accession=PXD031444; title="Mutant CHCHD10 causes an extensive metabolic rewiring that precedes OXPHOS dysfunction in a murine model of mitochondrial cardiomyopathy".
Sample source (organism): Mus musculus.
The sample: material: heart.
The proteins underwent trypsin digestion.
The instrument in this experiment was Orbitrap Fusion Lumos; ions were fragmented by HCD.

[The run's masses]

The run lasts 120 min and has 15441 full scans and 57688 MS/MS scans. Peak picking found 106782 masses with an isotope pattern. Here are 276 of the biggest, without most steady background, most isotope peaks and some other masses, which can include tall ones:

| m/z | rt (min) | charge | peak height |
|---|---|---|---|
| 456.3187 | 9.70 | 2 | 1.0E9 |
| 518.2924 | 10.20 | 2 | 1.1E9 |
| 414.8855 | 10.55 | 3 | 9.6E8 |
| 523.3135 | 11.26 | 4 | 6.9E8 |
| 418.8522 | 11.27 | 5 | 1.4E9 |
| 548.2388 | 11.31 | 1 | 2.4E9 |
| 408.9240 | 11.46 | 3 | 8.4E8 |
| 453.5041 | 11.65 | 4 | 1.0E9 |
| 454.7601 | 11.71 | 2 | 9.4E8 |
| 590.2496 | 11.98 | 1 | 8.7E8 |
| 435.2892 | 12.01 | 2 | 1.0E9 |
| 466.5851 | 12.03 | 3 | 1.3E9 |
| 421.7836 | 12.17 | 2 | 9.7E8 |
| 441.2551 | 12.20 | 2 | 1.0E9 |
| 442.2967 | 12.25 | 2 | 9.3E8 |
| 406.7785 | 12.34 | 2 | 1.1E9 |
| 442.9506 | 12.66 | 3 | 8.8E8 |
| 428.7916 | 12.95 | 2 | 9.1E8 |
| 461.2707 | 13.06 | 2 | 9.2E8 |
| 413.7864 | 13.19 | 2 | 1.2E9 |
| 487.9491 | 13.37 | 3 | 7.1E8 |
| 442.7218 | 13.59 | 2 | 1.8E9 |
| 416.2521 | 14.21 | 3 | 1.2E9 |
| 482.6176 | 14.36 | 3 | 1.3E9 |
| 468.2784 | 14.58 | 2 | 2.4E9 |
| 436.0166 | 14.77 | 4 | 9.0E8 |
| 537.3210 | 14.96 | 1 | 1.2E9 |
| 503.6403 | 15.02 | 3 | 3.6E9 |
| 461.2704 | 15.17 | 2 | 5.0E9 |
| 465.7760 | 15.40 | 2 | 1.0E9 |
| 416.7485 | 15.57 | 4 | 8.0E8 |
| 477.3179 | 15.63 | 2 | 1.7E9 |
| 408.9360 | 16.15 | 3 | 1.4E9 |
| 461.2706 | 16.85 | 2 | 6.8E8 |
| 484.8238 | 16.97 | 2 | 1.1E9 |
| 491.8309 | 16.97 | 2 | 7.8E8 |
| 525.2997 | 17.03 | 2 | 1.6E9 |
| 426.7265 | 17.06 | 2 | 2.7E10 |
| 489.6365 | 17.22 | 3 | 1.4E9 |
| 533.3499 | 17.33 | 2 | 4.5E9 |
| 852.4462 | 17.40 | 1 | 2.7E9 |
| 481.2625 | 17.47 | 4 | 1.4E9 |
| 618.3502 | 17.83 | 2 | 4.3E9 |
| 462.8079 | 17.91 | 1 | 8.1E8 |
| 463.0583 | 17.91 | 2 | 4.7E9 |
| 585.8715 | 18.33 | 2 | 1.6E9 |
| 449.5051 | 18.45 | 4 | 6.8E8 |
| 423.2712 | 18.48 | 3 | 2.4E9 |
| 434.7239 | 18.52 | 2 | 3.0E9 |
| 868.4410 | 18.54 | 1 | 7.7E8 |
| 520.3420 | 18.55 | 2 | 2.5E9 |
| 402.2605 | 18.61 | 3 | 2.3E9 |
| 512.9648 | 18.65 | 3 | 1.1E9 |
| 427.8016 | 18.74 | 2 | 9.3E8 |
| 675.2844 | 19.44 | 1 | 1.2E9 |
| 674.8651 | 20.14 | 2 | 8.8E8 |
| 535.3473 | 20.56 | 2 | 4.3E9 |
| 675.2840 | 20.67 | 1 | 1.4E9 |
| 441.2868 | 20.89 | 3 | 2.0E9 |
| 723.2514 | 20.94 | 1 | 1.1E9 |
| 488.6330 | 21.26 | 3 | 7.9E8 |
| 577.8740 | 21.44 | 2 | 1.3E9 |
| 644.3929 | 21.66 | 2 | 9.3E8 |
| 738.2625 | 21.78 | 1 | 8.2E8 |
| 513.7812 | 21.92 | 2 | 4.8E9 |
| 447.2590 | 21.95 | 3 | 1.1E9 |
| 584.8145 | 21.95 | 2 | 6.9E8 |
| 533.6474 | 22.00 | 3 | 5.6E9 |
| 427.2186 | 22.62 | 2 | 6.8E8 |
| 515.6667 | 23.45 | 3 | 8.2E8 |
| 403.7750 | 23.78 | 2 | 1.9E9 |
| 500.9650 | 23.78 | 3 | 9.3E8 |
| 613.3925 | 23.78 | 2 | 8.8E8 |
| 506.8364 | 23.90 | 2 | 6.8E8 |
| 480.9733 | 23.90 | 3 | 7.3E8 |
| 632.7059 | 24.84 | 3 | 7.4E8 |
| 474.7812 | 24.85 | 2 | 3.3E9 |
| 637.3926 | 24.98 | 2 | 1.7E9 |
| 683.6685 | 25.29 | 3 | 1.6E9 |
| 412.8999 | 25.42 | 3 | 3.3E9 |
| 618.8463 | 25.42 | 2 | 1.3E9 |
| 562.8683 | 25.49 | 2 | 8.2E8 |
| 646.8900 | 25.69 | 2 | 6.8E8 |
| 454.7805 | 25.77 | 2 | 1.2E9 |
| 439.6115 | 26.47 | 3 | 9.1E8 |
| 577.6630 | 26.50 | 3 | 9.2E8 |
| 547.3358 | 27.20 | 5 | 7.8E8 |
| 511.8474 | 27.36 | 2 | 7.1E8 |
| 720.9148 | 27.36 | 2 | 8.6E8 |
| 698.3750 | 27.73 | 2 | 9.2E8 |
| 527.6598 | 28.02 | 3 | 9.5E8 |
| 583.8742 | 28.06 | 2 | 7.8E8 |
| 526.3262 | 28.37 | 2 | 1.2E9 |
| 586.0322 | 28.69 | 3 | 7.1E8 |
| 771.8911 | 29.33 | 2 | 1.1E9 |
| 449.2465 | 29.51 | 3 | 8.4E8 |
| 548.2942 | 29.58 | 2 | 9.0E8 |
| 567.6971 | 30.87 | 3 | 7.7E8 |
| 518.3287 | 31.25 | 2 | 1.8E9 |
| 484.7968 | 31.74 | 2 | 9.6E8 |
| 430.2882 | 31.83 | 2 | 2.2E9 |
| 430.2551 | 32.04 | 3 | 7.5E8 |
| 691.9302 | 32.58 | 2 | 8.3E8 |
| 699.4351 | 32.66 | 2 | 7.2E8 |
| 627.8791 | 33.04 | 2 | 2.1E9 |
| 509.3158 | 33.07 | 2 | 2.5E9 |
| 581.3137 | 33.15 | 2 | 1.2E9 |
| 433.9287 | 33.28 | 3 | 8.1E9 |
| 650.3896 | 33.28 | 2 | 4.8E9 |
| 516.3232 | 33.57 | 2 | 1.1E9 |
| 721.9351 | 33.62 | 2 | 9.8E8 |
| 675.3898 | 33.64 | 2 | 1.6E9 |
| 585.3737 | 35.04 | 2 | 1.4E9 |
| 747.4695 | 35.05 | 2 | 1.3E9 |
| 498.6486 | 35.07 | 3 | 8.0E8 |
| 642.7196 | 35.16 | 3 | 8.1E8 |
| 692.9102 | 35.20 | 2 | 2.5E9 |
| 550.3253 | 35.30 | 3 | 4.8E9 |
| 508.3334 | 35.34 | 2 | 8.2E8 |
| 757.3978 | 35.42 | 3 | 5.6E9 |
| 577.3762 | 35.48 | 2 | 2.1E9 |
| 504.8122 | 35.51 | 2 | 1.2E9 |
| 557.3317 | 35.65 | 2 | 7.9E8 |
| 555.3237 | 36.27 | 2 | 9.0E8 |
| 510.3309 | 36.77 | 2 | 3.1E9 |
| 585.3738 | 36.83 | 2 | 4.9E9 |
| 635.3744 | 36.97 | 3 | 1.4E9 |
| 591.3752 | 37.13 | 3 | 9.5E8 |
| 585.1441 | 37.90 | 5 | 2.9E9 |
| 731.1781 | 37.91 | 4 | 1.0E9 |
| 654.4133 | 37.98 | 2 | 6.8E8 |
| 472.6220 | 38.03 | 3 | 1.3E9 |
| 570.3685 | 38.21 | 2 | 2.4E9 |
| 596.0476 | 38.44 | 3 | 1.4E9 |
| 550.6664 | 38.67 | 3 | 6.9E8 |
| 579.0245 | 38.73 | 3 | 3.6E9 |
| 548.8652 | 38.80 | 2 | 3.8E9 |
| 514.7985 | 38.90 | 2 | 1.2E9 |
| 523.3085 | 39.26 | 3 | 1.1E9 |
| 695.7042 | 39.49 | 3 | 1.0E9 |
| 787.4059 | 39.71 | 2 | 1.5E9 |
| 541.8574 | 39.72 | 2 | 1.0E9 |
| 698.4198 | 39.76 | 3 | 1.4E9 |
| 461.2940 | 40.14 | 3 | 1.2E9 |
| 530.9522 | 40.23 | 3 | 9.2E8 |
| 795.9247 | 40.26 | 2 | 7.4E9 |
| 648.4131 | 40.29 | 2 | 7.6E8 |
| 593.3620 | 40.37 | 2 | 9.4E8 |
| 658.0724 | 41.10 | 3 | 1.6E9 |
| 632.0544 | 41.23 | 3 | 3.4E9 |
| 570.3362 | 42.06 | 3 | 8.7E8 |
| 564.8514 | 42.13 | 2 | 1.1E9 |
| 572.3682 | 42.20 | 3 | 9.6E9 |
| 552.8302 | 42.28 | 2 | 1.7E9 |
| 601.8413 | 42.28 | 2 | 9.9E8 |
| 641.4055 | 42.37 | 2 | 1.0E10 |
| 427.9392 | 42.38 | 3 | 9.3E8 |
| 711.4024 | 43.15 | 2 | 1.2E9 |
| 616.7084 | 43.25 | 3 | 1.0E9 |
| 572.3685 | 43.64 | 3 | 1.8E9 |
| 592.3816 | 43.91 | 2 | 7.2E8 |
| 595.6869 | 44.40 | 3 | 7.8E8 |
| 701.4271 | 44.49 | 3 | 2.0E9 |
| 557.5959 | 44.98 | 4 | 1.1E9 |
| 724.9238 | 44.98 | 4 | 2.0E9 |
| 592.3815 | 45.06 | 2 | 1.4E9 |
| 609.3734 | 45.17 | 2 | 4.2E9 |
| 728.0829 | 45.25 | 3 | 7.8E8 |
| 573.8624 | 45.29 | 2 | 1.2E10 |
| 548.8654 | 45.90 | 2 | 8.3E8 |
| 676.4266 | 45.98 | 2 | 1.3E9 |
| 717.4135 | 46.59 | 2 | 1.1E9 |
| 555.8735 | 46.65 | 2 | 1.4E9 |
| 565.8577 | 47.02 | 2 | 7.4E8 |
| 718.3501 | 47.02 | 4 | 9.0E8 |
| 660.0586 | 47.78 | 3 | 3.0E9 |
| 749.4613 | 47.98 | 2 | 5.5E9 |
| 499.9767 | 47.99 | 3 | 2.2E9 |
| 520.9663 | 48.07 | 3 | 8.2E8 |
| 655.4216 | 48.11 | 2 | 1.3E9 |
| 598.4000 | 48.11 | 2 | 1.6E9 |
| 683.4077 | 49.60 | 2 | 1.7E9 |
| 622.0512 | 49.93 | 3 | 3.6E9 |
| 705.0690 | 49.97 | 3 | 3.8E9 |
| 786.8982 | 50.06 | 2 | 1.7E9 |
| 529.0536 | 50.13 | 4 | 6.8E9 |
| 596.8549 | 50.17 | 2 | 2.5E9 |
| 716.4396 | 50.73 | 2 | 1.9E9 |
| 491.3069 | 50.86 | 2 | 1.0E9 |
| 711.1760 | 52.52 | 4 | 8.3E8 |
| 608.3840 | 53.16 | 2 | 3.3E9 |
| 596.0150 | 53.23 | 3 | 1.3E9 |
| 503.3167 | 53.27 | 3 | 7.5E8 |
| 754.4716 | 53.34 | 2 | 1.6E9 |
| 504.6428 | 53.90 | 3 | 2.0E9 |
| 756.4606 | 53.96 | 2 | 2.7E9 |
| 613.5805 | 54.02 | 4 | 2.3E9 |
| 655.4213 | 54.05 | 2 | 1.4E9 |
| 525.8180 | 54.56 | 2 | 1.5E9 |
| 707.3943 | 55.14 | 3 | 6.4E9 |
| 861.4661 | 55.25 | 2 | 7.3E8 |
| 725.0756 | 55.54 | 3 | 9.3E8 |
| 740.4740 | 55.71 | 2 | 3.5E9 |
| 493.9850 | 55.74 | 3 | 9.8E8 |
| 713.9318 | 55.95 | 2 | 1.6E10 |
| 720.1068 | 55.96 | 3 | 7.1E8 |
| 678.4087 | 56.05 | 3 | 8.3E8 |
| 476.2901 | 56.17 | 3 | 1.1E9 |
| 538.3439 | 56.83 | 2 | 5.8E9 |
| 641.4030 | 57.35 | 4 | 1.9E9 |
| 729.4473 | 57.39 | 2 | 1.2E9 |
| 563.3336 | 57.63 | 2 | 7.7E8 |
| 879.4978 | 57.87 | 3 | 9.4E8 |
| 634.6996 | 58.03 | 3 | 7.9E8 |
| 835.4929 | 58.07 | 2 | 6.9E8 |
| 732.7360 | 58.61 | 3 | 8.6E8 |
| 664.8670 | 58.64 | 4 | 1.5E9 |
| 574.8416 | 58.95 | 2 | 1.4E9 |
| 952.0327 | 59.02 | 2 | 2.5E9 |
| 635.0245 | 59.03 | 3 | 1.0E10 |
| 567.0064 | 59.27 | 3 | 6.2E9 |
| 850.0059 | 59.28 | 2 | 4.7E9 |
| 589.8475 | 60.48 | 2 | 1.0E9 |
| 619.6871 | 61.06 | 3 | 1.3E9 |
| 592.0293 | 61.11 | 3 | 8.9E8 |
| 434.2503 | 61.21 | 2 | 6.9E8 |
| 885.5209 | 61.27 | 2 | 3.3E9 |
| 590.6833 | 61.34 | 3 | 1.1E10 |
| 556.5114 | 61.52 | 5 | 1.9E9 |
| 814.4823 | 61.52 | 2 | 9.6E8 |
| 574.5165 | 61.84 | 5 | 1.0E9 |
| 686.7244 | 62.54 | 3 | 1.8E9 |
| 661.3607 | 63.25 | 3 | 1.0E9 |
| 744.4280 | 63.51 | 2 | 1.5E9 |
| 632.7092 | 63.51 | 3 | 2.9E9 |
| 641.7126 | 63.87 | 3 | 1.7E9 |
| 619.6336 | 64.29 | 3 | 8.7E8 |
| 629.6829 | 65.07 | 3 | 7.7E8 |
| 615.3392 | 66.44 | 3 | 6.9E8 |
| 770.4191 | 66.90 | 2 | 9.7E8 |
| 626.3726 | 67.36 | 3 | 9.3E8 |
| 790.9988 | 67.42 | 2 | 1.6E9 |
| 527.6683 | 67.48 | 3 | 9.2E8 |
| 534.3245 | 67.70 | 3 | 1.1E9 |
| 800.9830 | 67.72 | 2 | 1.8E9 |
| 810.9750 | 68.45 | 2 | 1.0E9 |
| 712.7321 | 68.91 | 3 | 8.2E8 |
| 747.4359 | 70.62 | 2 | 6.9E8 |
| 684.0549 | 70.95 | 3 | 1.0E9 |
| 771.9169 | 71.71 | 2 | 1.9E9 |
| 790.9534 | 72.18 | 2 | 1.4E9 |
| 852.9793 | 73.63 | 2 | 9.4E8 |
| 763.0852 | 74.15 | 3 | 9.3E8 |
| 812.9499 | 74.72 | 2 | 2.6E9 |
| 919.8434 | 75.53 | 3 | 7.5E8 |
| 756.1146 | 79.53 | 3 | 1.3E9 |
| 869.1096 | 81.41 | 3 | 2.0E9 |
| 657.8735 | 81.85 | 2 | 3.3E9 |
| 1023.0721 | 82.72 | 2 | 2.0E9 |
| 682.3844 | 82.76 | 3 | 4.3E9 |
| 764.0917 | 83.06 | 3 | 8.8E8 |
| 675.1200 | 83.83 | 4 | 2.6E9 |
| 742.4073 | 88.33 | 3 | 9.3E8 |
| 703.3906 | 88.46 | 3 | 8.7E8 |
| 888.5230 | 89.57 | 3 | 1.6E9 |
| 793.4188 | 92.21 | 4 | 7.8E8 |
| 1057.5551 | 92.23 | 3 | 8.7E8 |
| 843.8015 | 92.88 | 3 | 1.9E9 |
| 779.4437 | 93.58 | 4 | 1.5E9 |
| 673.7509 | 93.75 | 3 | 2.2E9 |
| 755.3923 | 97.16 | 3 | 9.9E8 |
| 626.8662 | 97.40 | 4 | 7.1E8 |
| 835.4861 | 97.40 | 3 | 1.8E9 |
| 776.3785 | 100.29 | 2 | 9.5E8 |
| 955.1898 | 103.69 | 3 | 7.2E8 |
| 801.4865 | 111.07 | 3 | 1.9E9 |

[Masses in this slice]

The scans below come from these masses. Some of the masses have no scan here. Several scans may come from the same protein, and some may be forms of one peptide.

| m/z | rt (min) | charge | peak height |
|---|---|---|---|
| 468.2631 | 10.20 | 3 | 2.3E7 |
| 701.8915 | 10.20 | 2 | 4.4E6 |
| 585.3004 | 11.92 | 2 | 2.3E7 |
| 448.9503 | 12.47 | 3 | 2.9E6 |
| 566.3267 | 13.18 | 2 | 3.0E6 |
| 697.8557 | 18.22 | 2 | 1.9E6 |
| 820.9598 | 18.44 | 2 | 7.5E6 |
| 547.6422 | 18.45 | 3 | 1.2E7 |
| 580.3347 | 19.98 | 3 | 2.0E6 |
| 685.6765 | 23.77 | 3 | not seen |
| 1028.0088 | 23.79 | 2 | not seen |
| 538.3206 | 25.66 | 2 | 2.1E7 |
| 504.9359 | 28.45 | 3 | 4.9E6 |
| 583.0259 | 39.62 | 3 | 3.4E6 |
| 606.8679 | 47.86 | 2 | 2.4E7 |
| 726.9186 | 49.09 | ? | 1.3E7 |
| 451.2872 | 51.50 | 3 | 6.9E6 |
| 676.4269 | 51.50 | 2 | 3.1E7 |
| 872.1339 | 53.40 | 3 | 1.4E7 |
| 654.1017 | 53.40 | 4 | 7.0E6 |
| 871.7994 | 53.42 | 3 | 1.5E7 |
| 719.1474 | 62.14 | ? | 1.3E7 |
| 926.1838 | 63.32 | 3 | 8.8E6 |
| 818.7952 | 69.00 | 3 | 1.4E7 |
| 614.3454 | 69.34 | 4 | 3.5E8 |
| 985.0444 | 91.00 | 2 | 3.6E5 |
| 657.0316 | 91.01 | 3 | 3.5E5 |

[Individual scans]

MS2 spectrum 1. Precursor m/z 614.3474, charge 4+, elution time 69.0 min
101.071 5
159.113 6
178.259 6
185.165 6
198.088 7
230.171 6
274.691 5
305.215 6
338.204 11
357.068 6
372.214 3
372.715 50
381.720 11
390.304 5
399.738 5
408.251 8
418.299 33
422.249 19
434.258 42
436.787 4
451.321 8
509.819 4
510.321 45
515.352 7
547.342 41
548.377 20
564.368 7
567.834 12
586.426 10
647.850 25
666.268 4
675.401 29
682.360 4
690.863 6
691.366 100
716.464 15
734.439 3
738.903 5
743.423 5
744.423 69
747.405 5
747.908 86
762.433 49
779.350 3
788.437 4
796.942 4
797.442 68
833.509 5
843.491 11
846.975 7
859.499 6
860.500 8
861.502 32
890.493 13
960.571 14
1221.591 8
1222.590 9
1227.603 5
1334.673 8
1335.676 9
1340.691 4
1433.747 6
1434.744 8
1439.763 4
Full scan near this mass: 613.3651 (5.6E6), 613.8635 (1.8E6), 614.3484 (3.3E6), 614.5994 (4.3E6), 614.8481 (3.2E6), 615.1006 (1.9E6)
What each peak is: imm. Q 101.071, y2^2 274.691, tag ion 305.215, internal RPAP 422.249, b1 434.258, y5^2 436.787, y1 451.321, y6^2 510.321, b2 547.342, y2 548.377, y7^2 567.834, y8^2 647.850, b3 675.401, y9-18^2 682.360, y9^2 691.366, y4 716.464, a4 734.439, y10-18^2 738.903, b4-18 744.423, y10^2 747.908, b4 762.433, y11-18^2 788.437, y11^2 797.442, a5 833.509, b5-18 843.491, y12^2 846.975, b5 861.502, y13^2 890.493, b6 960.571
Top hit: (tmtpro)-ELQSVVLSC(cam)DFRPAPK(tmtpro)
Estimated probability: 99%
From: Obscurin (Obscn, A2AAJ9)

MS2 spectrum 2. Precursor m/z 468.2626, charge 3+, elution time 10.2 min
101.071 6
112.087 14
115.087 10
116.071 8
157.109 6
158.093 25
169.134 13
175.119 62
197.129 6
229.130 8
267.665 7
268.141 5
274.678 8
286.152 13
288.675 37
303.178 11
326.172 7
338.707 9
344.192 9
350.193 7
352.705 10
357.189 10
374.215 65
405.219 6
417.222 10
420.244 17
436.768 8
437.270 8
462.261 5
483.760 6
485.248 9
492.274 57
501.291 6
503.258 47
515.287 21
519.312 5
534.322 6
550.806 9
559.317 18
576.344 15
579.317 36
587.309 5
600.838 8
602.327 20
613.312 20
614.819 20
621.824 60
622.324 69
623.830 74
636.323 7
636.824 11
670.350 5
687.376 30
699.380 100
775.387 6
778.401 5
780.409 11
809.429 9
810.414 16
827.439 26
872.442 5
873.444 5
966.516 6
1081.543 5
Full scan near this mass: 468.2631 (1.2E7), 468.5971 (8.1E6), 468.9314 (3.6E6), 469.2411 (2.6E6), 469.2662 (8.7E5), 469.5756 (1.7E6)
What each peak is: imm. Q 101.071, imm. R-17 112.087, y1-18 157.109, y1-17 158.093, internal PV-28 169.134, y1 175.119, internal PV 197.129, y2-17 229.130, y3-17 286.152, b2^2 288.675, y3 303.178, internal PVE 326.172, b3-17^2 344.192, y7^2 350.193, b3^2 352.705, y4-17 357.189, y4 374.215, y8-18^2 405.219, b1 420.244, precursor-18^3 462.261, y9-17^2 483.760, y5-18 485.248, y9^2 492.274, y5 503.258, b6^2 515.287, b7^2 550.806, b2-17 559.317, b2 576.344, b8^2 579.317, y6 602.327, b3-17 687.376, y7 699.380, y8-18 809.429, y8-17 810.414, y8 827.439, y9-17 966.516
Top hit: (tmtpro)-DRQPVEAGAR
Estimated probability: 99%
From: Obscurin (Obscn, A2AAJ9)

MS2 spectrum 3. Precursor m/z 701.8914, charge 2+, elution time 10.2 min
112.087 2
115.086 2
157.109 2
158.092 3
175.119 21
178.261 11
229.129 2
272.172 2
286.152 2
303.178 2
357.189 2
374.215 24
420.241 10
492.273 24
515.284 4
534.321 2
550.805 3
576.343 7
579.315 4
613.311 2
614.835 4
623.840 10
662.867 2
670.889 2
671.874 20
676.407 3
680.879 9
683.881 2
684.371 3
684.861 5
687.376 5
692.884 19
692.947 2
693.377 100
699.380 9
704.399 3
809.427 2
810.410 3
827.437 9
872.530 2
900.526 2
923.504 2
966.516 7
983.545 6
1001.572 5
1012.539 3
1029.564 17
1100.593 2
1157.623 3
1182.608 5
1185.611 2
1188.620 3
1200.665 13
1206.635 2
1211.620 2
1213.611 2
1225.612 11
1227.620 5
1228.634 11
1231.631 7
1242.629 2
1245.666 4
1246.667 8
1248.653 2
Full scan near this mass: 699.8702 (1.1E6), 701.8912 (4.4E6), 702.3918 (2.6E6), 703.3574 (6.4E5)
Same neutral mass as scan 2, at another charge and at about the same time. Recurring here: scan 2's b7^2, b8^2, y1, y3, y4, y7, y8 and y9^2.
What each peak is: imm. R-17 112.087, y1-18 157.109, y1-17 158.092, y1 175.119, y2-17 229.129, y3-17 286.152, y3 303.178, y4-17 357.189, y4 374.215, b1 420.241, y9^2 492.273, b6^2 515.284, b7^2 550.805, b2 576.343, b8^2 579.315, b9^2 614.835, a3 676.407, b3-17 687.376, precursor-18^2 692.884, precursor-17^2 693.377, y7 699.380, b3 704.399, y8-18 809.427, y8-17 810.410, y8 827.437, a5 872.530, b5 900.526, y9-17 966.516, y9 983.545, a6 1001.572, b6-17 1012.539, b6 1029.564, b7 1100.593, b8 1157.623
Top hit: (tmtpro)-DRQPVEAGAR
Estimated probability: 99%
From: Obscurin (Obscn, A2AAJ9)

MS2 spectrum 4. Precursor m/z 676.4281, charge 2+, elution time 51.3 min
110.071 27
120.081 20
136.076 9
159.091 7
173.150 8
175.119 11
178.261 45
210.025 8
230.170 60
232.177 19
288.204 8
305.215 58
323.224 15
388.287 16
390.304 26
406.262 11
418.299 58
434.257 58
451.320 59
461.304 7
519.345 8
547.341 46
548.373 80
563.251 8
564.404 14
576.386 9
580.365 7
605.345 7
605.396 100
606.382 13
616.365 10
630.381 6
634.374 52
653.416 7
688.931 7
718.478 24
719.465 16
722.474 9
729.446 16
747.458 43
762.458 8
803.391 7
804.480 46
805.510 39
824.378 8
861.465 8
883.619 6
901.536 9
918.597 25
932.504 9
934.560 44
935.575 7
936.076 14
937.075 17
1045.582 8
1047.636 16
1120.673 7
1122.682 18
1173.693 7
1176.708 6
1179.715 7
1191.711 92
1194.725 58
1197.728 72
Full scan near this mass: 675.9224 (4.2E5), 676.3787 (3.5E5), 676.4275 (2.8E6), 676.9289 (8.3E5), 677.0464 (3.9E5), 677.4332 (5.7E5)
What each peak is: tag ion 305.215, a1 406.262, b1 434.257, y1 451.320, a2 519.345, b2 547.341, y2 548.373, y3 605.396, a3 606.382, b3-18 616.365, b3 634.374, y4 718.478, a4 719.465, b4-18 729.446, b4 747.458, b5 804.480, y5 805.510, b6 901.536, y6 918.597
Top hit: (tmtpro)-ELSLGPK(tmtpro)
Estimated probability: 99%
From: Obscurin (Obscn, A2AAJ9)

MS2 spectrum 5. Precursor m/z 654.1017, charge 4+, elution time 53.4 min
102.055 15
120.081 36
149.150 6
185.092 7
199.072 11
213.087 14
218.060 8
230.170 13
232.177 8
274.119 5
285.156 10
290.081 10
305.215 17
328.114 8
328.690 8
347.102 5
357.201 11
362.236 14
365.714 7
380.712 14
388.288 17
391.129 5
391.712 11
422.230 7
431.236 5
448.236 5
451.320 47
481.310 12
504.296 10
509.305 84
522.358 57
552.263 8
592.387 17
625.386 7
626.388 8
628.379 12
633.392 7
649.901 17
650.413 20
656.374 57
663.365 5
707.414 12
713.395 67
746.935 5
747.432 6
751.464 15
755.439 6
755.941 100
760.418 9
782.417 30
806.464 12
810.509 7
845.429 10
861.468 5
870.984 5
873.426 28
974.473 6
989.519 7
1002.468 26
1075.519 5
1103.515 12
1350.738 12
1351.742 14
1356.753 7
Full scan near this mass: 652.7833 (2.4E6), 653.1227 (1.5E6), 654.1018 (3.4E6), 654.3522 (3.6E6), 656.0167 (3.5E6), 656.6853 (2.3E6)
What each peak is: imm. E 102.055, imm. F 120.081, internal PD-28 185.092, internal PD 213.087, internal GC(cam) 218.060, internal C(cam)E 290.081, tag ion 305.215, internal PDD 328.114, internal GC(cam)E 347.102, b1 362.236, internal C(cam)ET 391.129, y1 451.320, a2 481.310, y8^3 504.296, b2 509.305, y2 522.358, y5^2 592.387, a3 628.379, y3-17 633.392, y6^2 649.901, y3 650.413, b3 656.374, internal DDK(tmtpro) 663.365, y7^2 707.414, b4 713.395, y8-18^2 746.935, y8-17^2 747.432, y4 751.464, y8^2 755.941, internal PDDK(tmtpro) 760.418, y9^2 806.464, a5 845.429, internal PDDK(tmtpro)T 861.468, y10^2 870.984, b5 873.426, a6 974.473, internal PDDK(tmtpro)TQ 989.519, b6 1002.468, a7 1075.519, b7 1103.515
Top hit: (tmtpro)-GFFGC(cam)ETPDDK(tmtpro)TQAK(tmtpro)
Estimated probability: 99%
From: Obscurin (Obscn, A2AAJ9)

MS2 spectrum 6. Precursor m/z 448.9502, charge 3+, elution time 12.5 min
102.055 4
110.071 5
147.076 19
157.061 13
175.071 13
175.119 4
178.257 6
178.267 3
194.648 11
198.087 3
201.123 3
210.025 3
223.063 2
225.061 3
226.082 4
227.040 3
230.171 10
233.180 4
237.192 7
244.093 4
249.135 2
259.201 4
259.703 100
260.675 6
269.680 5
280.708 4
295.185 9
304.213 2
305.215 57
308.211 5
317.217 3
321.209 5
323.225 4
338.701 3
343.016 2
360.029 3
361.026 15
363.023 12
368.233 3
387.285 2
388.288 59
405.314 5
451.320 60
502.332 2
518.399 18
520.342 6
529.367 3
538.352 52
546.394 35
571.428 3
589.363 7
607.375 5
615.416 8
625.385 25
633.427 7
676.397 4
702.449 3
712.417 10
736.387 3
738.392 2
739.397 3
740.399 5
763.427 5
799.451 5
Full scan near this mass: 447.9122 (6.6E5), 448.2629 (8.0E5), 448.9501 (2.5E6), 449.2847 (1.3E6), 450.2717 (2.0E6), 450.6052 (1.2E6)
What each peak is: y2-18^2 260.675, y2^2 269.680, tag ion 305.215, b3-18^2 308.211, b3^2 317.217, a1 405.314, y1 451.320, a2 518.399, y2-18 520.342, b2-17 529.367, y2 538.352, b2 546.394, y3-18 607.375, b3-18 615.416, y3 625.385, b3 633.427, b4-18 702.449, y4 712.417, y5 799.451
Top hit: K(tmtpro)LSSSSK(tmtpro)
Estimated probability: 45%
Other contenders: (tmtpro)-KLSSSSK(tmtpro) [30%]; another sequence or form [25%]
From: Obscurin (Obscn, A2AAJ9), if the peptide is right

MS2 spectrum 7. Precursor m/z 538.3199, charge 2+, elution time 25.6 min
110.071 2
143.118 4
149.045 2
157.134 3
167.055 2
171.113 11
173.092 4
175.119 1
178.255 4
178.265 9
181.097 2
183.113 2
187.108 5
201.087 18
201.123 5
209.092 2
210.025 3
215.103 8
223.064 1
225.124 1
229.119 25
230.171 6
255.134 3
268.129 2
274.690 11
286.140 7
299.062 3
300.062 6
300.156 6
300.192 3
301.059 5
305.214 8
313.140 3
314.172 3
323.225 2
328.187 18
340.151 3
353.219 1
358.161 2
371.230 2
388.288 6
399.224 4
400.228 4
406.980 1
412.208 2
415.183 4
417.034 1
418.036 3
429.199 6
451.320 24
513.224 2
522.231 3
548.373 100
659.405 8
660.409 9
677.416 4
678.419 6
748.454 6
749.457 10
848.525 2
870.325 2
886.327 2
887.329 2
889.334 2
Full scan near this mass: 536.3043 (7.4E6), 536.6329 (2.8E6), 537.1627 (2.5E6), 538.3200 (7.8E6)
What each peak is: internal VA-28 143.118, internal VA 171.113, internal AE-28 173.092, internal DV-28 187.108, internal AE 201.087, a2 201.123, internal DV 215.103, b2 229.119, internal DVA 286.140, internal VAE 300.156, a3 300.192, tag ion 305.214, b3 328.187, a4 371.230, b4 399.224, internal DVAE 415.183, y1 451.320, y2 548.373, y3-18 659.405, y3 677.416, y4 748.454
Top hit: LDVAEPK(tmtpro)
Estimated probability: 98%
From: Obscurin (Obscn, A2AAJ9)

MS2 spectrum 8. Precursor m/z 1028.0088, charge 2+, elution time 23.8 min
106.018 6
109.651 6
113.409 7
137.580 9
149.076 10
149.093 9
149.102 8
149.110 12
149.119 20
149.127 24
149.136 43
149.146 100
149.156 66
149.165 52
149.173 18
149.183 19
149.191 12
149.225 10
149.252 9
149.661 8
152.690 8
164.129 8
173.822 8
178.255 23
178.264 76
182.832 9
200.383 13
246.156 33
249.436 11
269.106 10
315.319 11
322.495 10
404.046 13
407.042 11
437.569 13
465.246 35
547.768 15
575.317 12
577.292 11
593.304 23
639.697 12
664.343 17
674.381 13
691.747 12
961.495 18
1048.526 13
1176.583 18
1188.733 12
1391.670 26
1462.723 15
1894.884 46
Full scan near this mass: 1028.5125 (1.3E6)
What each peak is: y2 246.156, b1 465.246, y5 575.317, b2 593.304, b3 664.343, y6 674.381, y9 961.495, y10 1048.526, y11 1176.583, y14 1391.670, y15 1462.723
Top hit: (tmtpro)-C(cam)QAGSAQSSAEVTVEAR
Estimated probability: 99%
From: Obscurin (Obscn, A2AAJ9)

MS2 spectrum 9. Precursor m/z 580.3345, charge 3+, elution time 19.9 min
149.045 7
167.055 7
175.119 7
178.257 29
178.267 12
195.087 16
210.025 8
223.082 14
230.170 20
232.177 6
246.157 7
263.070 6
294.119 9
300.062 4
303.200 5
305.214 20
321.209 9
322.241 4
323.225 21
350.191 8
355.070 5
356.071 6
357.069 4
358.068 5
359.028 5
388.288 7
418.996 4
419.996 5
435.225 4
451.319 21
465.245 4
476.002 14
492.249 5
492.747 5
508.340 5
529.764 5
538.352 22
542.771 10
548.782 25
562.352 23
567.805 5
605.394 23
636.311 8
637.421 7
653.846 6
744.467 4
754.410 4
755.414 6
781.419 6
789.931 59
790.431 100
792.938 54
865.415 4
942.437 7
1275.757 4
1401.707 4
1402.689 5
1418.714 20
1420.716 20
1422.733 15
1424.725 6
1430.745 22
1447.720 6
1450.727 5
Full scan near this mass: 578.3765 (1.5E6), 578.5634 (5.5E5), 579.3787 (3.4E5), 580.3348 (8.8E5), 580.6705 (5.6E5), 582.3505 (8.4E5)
What each peak is: y3^2 303.200, tag ion 305.214, y1 451.319, b1 465.245, y2 508.340, b7^2 567.805, y3 605.394, b3 636.311, y4-17 744.467, b5 865.415
Top hit: (tmtpro)-C(cam)GNTQLRPGK(tmtpro)
Estimated probability: 85%
Other contenders: another sequence or form [15%]
From: Obscurin (Obscn, A2AAJ9)

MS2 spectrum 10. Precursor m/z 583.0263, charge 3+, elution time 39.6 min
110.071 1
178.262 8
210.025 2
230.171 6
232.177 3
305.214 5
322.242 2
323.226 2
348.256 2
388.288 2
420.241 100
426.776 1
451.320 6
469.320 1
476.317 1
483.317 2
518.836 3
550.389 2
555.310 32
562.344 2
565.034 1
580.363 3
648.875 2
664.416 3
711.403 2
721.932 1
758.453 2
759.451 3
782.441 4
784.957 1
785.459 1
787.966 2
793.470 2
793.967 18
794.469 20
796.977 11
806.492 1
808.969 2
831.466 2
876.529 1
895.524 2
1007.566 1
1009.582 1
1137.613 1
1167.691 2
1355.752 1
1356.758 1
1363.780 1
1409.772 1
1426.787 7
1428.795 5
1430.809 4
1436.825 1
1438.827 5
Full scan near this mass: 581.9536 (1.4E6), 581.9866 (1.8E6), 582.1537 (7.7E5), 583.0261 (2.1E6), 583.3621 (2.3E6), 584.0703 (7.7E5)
What each peak is: tag ion 305.214, b1 420.241, b2^2 426.776, y1 451.320, b3^2 483.317, b4^2 518.836, y2 580.363, b6^2 648.875, y6^2 664.416, y3 711.403, y4 782.441, y5 895.524
Top hit: (tmtpro)-DK(tmtpro)IAMEK(tmtpro)
Estimated probability: 99%
From: Obscurin (Obscn, A2AAJ9)

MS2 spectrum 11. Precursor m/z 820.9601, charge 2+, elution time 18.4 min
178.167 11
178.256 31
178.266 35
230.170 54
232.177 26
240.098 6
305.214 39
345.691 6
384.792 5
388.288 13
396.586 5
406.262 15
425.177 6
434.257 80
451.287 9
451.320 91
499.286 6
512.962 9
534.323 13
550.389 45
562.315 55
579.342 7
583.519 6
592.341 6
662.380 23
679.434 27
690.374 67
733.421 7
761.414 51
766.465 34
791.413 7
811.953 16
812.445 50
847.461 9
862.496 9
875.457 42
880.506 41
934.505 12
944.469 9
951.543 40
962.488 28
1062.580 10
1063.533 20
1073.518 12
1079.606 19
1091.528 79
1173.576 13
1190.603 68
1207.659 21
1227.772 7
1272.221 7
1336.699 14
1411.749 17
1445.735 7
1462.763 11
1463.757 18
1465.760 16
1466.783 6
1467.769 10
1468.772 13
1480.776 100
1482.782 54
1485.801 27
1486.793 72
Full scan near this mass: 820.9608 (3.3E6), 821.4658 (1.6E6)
What each peak is: tag ion 305.214, a1 406.262, b1 434.257, y1 451.320, a2 534.323, y2 550.389, b2 562.315, a3 662.380, y3 679.434, b3 690.374, a4 733.421, b4 761.414, y4 766.465, precursor-18^2 811.953, precursor-17^2 812.445, a5 847.461, y5-18 862.496, b5 875.457, y5 880.506, b6-18 944.469, y6 951.543, b6 962.488, y7-17 1062.580, a7 1063.533, b7-18 1073.518, y7 1079.606, b7 1091.528, b8-17 1173.576, b8 1190.603, y8 1207.659
Top hit: (tmtpro)-EQQANSEVK(tmtpro)
Estimated probability: 99%
From: Obscurin (Obscn, A2AAJ9)

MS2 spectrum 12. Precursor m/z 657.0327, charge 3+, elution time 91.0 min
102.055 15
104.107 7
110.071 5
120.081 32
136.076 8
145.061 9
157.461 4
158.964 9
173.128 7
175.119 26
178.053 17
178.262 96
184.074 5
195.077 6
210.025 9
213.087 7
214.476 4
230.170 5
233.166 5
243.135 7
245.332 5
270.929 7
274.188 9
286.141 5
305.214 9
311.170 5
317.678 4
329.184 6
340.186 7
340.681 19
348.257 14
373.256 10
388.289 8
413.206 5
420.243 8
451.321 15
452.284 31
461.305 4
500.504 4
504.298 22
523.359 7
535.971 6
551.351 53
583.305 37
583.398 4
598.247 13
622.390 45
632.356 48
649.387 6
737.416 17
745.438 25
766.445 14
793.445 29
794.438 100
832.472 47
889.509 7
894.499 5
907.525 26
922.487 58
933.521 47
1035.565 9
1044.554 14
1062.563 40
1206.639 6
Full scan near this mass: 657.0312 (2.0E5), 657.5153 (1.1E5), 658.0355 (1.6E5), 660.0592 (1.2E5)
What each peak is: imm. E 102.055, imm. F 120.081, y1 175.119, internal IE 243.135, y2 274.188, internal VAN(deam) 286.141, tag ion 305.214, internal SIQ-18 311.170, internal SIQ 329.184, y3 373.256, b1 452.284, y4 504.298, a2 523.359, b2 551.351, b3 622.390, y5 632.356, b4 737.416, y6 745.438, a5 766.445, b5 794.438, y7 832.472, b6-18 889.509, b6 907.525, y8 933.521, y9-18 1044.554, y9 1062.563, b9-18 1206.639
Top hit: (tmtpro)-FVAN(deam)GIETSIQMVVR
Estimated probability: 99%
From: Obscurin (Obscn, A2AAJ9)

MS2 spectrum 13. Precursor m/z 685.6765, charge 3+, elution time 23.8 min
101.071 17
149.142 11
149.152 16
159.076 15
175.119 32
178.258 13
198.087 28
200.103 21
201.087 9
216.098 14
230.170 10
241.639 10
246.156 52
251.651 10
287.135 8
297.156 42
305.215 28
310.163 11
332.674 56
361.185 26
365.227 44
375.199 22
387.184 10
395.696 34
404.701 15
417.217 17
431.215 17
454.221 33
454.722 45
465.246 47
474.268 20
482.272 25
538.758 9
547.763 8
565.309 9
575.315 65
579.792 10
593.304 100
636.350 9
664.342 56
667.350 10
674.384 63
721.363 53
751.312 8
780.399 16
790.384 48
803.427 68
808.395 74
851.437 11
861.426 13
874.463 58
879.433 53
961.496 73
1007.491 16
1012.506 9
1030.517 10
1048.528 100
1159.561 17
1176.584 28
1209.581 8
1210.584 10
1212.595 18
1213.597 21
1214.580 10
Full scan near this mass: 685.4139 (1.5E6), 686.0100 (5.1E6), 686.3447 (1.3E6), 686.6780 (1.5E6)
Same neutral mass as scan 8, at another charge and at about the same time. Recurring here: scan 8's b2, b3, y2, y5, y6, y9, y10 and y11.
What each peak is: imm. Q 101.071, internal SA 159.076, y1 175.119, internal QS-18 198.087, internal QA 200.103, internal AE 201.087, internal QS 216.098, y2 246.156, internal SAQ 287.135, tag ion 305.215, y3 375.199, b1 465.246, y4 474.268, a2 565.309, y5 575.315, y11-18^2 579.792, b2 593.304, a3 636.350, b3 664.342, y6 674.384, b4 721.363, a5 780.399, b5-18 790.384, y7 803.427, b5 808.395, a6 851.437, b6-18 861.426, y8 874.463, b6 879.433, y9 961.496, b7 1007.491, y10-18 1030.517, y10 1048.528, y11-17 1159.561, y11 1176.584
Top hit: (tmtpro)-C(cam)QAGSAQSSAEVTVEAR
Estimated probability: 99%
From: Obscurin (Obscn, A2AAJ9)

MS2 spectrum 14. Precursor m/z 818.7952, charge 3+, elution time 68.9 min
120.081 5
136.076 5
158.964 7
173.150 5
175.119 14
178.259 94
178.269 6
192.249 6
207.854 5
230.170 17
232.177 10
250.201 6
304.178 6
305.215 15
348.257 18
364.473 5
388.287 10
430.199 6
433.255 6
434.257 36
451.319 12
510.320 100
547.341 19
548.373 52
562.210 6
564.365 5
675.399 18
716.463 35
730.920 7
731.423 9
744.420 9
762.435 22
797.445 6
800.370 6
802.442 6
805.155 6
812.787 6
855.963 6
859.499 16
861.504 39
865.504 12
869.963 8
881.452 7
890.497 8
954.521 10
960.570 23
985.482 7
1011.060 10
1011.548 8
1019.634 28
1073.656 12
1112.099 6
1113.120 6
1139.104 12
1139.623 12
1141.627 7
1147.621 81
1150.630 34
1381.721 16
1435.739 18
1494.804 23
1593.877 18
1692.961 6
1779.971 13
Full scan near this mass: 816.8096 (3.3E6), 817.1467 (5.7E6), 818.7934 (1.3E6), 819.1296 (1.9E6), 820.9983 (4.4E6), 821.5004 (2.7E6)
The same neutral mass as scan 1, in a different charge state and at about the same time. Shared peaks include that scan's b5, b6, y1, y2, y4, y6^2, y11^2 and y13^2.
What each peak is: imm. F 120.081, internal FR 304.178, tag ion 305.215, b1 434.257, y1 451.319, y6^2 510.320, b2 547.341, y2 548.373, b3 675.399, y4 716.463, b4-18 744.420, b4 762.435, y11^2 797.445, precursor-18^3 812.787, b5 861.504, b12^2 869.963, y13^2 890.497, y14^2 954.521, b6 960.570, y15^2 1011.060, y6 1019.634, b7 1073.656, y9 1381.721, b10 1435.739, y10 1494.804, y11 1593.877, y12 1692.961, y13 1779.971
Top hit: (tmtpro)-ELQSVVLSC(cam)DFRPAPK(tmtpro)
Estimated probability: 99%
From: Obscurin (Obscn, A2AAJ9)

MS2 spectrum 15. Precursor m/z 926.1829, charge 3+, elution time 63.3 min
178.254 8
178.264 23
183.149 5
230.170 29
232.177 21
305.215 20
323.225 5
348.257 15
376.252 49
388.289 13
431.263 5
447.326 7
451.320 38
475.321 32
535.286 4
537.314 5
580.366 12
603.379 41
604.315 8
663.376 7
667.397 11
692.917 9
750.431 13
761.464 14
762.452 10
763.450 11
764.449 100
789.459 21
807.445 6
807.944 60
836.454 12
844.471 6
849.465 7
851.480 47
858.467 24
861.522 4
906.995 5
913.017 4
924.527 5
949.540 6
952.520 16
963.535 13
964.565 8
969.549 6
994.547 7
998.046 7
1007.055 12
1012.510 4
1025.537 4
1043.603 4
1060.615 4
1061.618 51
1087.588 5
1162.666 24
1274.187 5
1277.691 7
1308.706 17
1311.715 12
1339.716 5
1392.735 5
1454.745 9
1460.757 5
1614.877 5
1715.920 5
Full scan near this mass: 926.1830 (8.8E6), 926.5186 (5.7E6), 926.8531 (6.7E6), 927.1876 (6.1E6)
What each peak is: tag ion 305.215, a1 348.257, b1 376.252, a2 447.326, y1 451.320, b2 475.321, y2 580.366, b3 603.379, y3 667.397, b6^2 692.917, b7^2 750.431, a4 761.464, y4 764.449, b4 789.459, b8^2 807.944, b9-18^2 849.465, y5 851.480, b9^2 858.467, b10^2 906.995, y11^2 913.017, a5 924.527, b5 952.520, b11^2 963.535, y6 964.565, y12^2 994.547, b12-18^2 998.046, b12^2 1007.055, y7-18 1043.603, y7 1061.618, y13^2 1087.588, y8 1162.666, y9 1277.691, b8 1614.877, b9 1715.920
Top hit: (tmtpro)-AVQWYK(tmtpro)DDTPLSPSEK(tmtpro)
Estimated probability: 99%
From: Obscurin (Obscn, A2AAJ9)

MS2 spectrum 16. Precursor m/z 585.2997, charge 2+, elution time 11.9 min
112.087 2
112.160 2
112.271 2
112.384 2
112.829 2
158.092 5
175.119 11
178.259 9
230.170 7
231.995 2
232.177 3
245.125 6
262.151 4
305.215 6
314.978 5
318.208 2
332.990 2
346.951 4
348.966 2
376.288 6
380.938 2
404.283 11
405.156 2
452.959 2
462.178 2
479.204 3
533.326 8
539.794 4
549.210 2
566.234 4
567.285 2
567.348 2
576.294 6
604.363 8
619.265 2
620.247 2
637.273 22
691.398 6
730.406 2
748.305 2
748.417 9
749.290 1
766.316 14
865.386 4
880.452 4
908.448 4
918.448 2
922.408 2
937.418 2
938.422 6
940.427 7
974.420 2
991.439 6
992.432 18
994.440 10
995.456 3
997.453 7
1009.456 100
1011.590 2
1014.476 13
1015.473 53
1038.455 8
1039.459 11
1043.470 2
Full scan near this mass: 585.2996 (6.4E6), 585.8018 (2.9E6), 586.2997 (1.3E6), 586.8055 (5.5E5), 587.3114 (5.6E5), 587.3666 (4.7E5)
What each peak is: imm. R-17 112.087, y1-17 158.092, y1 175.119, y2-17 245.125, y2 262.151, tag ion 305.215, a1 376.288, b1 404.283, y3-17 405.156, y4-17 462.178, y4 479.204, b2 533.326, y5-17 549.210, y5 566.234, precursor-18^2 576.294, b3 604.363, y6-18 619.265, y6-17 620.247, y6 637.273, b4 691.398, b5-18 730.406, y7-18 748.305, b5 748.417, y7-17 749.290, y7 766.316, a6 880.452, b6 908.448
Top hit: (tmtpro)-VEASGC(cam)SR
Estimated probability: 99%
From: Obscurin (Obscn, A2AAJ9)

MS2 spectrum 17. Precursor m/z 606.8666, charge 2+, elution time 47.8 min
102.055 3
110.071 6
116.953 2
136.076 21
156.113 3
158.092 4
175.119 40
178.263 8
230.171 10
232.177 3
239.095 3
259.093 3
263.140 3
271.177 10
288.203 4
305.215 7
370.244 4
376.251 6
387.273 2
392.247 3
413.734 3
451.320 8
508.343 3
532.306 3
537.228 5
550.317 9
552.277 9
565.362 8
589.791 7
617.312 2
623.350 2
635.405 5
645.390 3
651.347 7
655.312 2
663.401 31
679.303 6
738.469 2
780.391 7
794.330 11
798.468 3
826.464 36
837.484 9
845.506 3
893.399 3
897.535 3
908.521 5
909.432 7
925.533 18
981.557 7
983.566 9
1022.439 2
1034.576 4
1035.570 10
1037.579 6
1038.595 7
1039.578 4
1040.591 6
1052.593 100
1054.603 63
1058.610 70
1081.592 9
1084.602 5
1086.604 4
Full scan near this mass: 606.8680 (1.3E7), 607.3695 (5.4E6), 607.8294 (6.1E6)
What each peak is: imm. Y 136.076, y1-17 158.092, y1 175.119, y2-17 271.177, y2 288.203, tag ion 305.215, y3-17 370.244, b1 376.251, y3 387.273, b3-18 532.306, b3 550.317, a4 635.405, b4-18 645.390, b4 663.401, a5 798.468, b5 826.464, y7 837.484, a6 897.535, b6 925.533
Top hit: (tmtpro)-ASSIYVIR
Estimated probability: 99%
From: Obscurin (Obscn, A2AAJ9)

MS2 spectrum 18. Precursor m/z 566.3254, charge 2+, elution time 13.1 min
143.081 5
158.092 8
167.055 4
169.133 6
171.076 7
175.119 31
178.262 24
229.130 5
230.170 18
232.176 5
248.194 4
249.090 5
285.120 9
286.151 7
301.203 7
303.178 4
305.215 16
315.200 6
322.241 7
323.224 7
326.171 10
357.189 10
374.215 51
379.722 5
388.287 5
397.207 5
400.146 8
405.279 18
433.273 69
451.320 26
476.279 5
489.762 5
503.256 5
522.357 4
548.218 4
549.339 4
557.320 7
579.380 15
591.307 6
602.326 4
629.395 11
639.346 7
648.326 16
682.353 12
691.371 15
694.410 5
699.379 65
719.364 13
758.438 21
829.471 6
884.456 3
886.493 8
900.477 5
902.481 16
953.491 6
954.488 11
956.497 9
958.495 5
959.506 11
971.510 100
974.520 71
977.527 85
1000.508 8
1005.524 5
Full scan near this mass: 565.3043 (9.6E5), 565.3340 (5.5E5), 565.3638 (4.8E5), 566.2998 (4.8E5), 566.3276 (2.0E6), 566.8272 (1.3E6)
Compared with scan 2, the neutral mass is about 271.13 Da lighter. Recurring here: that scan's y1, y3, y4, y5, y6 and y7.
What each peak is: y1-17 158.092, y1 175.119, y2-17 229.130, y3-17 286.151, y3 303.178, tag ion 305.215, internal PVE 326.171, y4-17 357.189, y4 374.215, internal PVEA 397.207, a1 405.279, b1 433.273, y5 503.256, precursor-18^2 557.320, y6 602.326, b3 629.395, y7-17 682.353, y7 699.379, b4 758.438, b5 829.471, b6 886.493
Top hit: (tmtpro)-QPVEAGAR
Estimated probability: 99%
From: Obscurin (Obscn, A2AAJ9)

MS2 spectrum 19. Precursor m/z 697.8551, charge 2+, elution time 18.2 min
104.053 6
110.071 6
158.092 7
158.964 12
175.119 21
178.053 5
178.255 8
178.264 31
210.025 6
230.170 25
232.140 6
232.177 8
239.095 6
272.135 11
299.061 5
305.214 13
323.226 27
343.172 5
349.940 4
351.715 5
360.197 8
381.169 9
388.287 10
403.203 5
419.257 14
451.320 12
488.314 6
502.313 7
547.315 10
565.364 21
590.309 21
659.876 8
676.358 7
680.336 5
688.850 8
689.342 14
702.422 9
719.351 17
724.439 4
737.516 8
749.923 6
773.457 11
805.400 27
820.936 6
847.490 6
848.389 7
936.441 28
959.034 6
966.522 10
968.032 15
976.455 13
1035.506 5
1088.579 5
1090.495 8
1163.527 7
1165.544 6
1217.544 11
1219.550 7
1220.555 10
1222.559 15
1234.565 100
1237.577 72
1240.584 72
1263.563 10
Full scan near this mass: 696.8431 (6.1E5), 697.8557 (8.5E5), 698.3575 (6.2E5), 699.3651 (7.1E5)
What each peak is: imm. M 104.053, y1-17 158.092, y1 175.119, y2 232.140, y3-17 272.135, tag ion 305.214, y4-17 343.172, y4 360.197, b1 419.257, b2 547.315, y6 590.309, b3 676.358, precursor-18^2 688.850, precursor-17^2 689.342, y7 719.351, b4 805.400, y8 848.389, b5 936.441, y9 976.455, b6 1035.506
Top hit: (tmtpro)-NQEEMVAGGR
Estimated probability: 99%
From: Obscurin (Obscn, A2AAJ9)

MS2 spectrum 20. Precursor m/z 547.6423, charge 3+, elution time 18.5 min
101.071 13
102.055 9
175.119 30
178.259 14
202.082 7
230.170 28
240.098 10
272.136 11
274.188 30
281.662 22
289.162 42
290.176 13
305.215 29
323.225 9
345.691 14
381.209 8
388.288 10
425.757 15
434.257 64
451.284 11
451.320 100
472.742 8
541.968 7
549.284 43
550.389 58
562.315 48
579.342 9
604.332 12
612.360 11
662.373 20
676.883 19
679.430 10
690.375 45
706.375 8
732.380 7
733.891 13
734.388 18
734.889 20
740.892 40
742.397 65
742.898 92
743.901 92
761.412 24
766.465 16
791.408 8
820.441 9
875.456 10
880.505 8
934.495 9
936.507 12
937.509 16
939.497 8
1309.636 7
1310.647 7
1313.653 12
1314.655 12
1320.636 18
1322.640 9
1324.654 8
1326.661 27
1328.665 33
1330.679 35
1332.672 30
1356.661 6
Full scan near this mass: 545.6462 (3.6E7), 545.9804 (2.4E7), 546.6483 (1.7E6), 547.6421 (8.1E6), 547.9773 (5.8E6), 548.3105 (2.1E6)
The same neutral mass as scan 11, in a different charge state and at about the same time. The peaks in common include scan 11's b3, b4, b5, y1, y2, y3, y4 and y5.
What each peak is: imm. Q 101.071, imm. E 102.055, tag ion 305.215, b1 434.257, y1 451.320, precursor-17^3 541.968, y2 550.389, b2 562.315, y8^2 604.332, a3 662.373, y3 679.430, b3 690.375, b4 761.412, y4 766.465, b5 875.456, y5 880.505
Top hit: (tmtpro)-EQQANSEVK(tmtpro)
Estimated probability: 99%
From: Obscurin (Obscn, A2AAJ9)

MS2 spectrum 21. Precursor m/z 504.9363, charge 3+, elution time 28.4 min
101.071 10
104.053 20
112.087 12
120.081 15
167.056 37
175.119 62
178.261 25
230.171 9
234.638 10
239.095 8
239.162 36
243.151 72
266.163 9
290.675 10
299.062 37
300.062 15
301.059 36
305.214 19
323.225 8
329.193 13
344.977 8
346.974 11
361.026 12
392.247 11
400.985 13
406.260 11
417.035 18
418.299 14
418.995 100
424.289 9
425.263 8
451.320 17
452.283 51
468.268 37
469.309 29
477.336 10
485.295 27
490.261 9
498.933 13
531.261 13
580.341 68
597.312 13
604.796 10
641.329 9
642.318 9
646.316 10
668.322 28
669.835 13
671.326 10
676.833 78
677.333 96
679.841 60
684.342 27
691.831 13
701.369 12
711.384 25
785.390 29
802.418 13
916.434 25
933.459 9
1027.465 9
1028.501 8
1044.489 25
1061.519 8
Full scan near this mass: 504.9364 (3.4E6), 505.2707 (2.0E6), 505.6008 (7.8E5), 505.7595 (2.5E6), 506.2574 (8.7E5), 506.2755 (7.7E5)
What each peak is: imm. Q 101.071, imm. M 104.053, imm. R-17 112.087, imm. F 120.081, y1 175.119, y4-17^2 234.638, y4^2 243.151, tag ion 305.214, a1 424.289, b1 452.283, y4-17 468.268, y4 485.295, precursor-18^3 498.933, y9^2 531.261, b2 580.341, y5-17 597.312, y6-17 684.342, y6 701.369, b3 711.384, y7-17 785.390, y7 802.418, y8-17 916.434, y8 933.459, b6 1028.501, y9-17 1044.489, y9 1061.519
Top hit: (tmtpro)-FQMTSEGPRR
Estimated probability: 99%
From: Obscurin (Obscn, A2AAJ9)

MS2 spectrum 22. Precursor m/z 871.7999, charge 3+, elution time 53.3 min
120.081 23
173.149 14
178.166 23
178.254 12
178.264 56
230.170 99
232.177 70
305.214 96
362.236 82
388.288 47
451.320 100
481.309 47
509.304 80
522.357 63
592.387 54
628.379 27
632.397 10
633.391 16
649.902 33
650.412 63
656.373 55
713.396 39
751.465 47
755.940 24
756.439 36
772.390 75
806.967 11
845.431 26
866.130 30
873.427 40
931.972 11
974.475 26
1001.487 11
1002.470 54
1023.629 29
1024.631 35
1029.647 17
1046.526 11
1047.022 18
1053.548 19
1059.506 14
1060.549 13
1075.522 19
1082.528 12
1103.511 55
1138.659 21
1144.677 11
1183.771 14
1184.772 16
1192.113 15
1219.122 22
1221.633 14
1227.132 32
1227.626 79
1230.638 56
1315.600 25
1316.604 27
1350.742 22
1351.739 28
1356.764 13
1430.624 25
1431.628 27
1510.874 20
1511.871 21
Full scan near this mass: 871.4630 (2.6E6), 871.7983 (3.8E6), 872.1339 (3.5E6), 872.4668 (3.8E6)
Same neutral mass as scan 5, in a different charge state and at about the same time. Recurring here: scan 5's b7, y1, y2, y3, y4, y5^2, y6^2 and y8^2.
What each peak is: imm. F 120.081, tag ion 305.214, b1 362.236, y1 451.320, a2 481.309, b2 509.304, y2 522.357, y5^2 592.387, a3 628.379, y3-17 633.391, y6^2 649.902, y3 650.412, b3 656.373, b4 713.396, y4 751.465, y8^2 755.940, y8^2+i 756.439, a5 845.431, precursor-17^3 866.130, b5 873.427, b11^2 931.972, a6 974.475, b6 1002.470, b13^2 1046.526, b13^2+i 1047.022, a7 1075.522, b7 1103.511, y5 1183.771, y5+i 1184.772, b9 1315.600, b9+i 1316.604, b10 1430.624, b10+i 1431.628, y8 1510.874, y8+i 1511.871
Top hit: (tmtpro)-GFFGC(cam)ETPDDK(tmtpro)TQAK(tmtpro)
Estimated probability: 99%
From: Obscurin (Obscn, A2AAJ9)

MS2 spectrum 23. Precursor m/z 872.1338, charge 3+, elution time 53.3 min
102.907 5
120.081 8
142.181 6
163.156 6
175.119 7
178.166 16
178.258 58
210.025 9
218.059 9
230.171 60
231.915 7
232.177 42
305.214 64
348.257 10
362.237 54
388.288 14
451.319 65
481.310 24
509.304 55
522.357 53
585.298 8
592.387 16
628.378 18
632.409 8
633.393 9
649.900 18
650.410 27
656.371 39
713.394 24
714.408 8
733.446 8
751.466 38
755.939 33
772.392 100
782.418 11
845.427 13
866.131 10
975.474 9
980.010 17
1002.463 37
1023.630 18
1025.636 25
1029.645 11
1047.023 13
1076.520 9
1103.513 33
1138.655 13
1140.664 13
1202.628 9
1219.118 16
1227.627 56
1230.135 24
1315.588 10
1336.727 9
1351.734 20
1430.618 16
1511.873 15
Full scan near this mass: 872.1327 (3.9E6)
What each peak is: imm. F 120.081, internal GC(cam) 218.059, tag ion 305.214, b1 362.237, y1 451.319, a2 481.310, b2 509.304, y2 522.357, y5^2 592.387, a3 628.378, y3-17 633.393, y6^2 649.900, y3 650.410, b3 656.371, b4 713.394, y4-18 733.446, y4 751.466, y8^2 755.939, b6 1002.463, b7 1103.513, b9 1315.588, b10 1430.618
Top hit: (tmtpro)-GFFGC(cam)ETPDDK(tmtpro)TQAK(tmtpro) selected as M+1
Estimated probability: 99%
From: Obscurin (Obscn, A2AAJ9)

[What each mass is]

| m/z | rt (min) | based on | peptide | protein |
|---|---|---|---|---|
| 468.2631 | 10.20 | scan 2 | (tmtpro)-DRQPVEAGAR | Obscn |
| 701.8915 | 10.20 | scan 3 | (tmtpro)-DRQPVEAGAR | Obscn |
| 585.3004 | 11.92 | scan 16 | (tmtpro)-VEASGC(cam)SR | Obscn |
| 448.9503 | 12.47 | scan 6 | K(tmtpro)LSSSSK(tmtpro) (only a guess) | Obscn, if the peptide is right |
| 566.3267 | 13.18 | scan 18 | (tmtpro)-QPVEAGAR | Obscn |
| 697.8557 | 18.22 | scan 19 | (tmtpro)-NQEEMVAGGR | Obscn |
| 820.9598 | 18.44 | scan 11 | (tmtpro)-EQQANSEVK(tmtpro) | Obscn |
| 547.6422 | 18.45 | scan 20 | (tmtpro)-EQQANSEVK(tmtpro) | Obscn |
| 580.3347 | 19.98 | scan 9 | (tmtpro)-C(cam)GNTQLRPGK(tmtpro) | Obscn |
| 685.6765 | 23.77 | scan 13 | (tmtpro)-C(cam)QAGSAQSSAEVTVEAR | Obscn |
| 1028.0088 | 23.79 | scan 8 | (tmtpro)-C(cam)QAGSAQSSAEVTVEAR | Obscn |
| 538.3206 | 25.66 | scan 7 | LDVAEPK(tmtpro) | Obscn |
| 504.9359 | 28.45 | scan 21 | (tmtpro)-FQMTSEGPRR | Obscn |
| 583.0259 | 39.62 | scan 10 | (tmtpro)-DK(tmtpro)IAMEK(tmtpro) | Obscn |
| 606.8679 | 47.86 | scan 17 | (tmtpro)-ASSIYVIR | Obscn |
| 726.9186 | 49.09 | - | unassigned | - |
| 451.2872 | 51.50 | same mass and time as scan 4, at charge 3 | (tmtpro)-ELSLGPK(tmtpro) | Obscn |
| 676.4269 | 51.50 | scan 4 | (tmtpro)-ELSLGPK(tmtpro) | Obscn |
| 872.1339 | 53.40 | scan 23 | (tmtpro)-GFFGC(cam)ETPDDK(tmtpro)TQAK(tmtpro) selected as M+1 | Obscn |
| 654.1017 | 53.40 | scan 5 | (tmtpro)-GFFGC(cam)ETPDDK(tmtpro)TQAK(tmtpro) | Obscn |
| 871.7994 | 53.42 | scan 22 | (tmtpro)-GFFGC(cam)ETPDDK(tmtpro)TQAK(tmtpro) | Obscn |
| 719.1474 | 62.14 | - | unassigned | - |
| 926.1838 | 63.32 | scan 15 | (tmtpro)-AVQWYK(tmtpro)DDTPLSPSEK(tmtpro) | Obscn |
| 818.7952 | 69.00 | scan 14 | (tmtpro)-ELQSVVLSC(cam)DFRPAPK(tmtpro) | Obscn |
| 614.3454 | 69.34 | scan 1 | (tmtpro)-ELQSVVLSC(cam)DFRPAPK(tmtpro) | Obscn |
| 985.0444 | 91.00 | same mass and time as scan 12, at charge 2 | (tmtpro)-FVAN(deam)GIETSIQMVVR | Obscn |
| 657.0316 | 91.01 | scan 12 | (tmtpro)-FVAN(deam)GIETSIQMVVR | Obscn |

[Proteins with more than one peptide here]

- Scans 1, 2, 3, 4, 5, 7, 8, 9, 10, 11, 12, 13, 14, 15, 16, 17, 18, 19, 20, 21, 22 and 23: 16 peptides of Obscurin (Obscn, A2AAJ9). These scans cover residues 45-54, 454-463, 651-658, 682-696, 743-749, 946-952, 1463-1470, 1510-1518, 2276-2285, 2287-2296, 2488-2502, 2730-2736, 2914-2945 and 2972-2988 of its 8886 residues. Scan 6 may belong here too.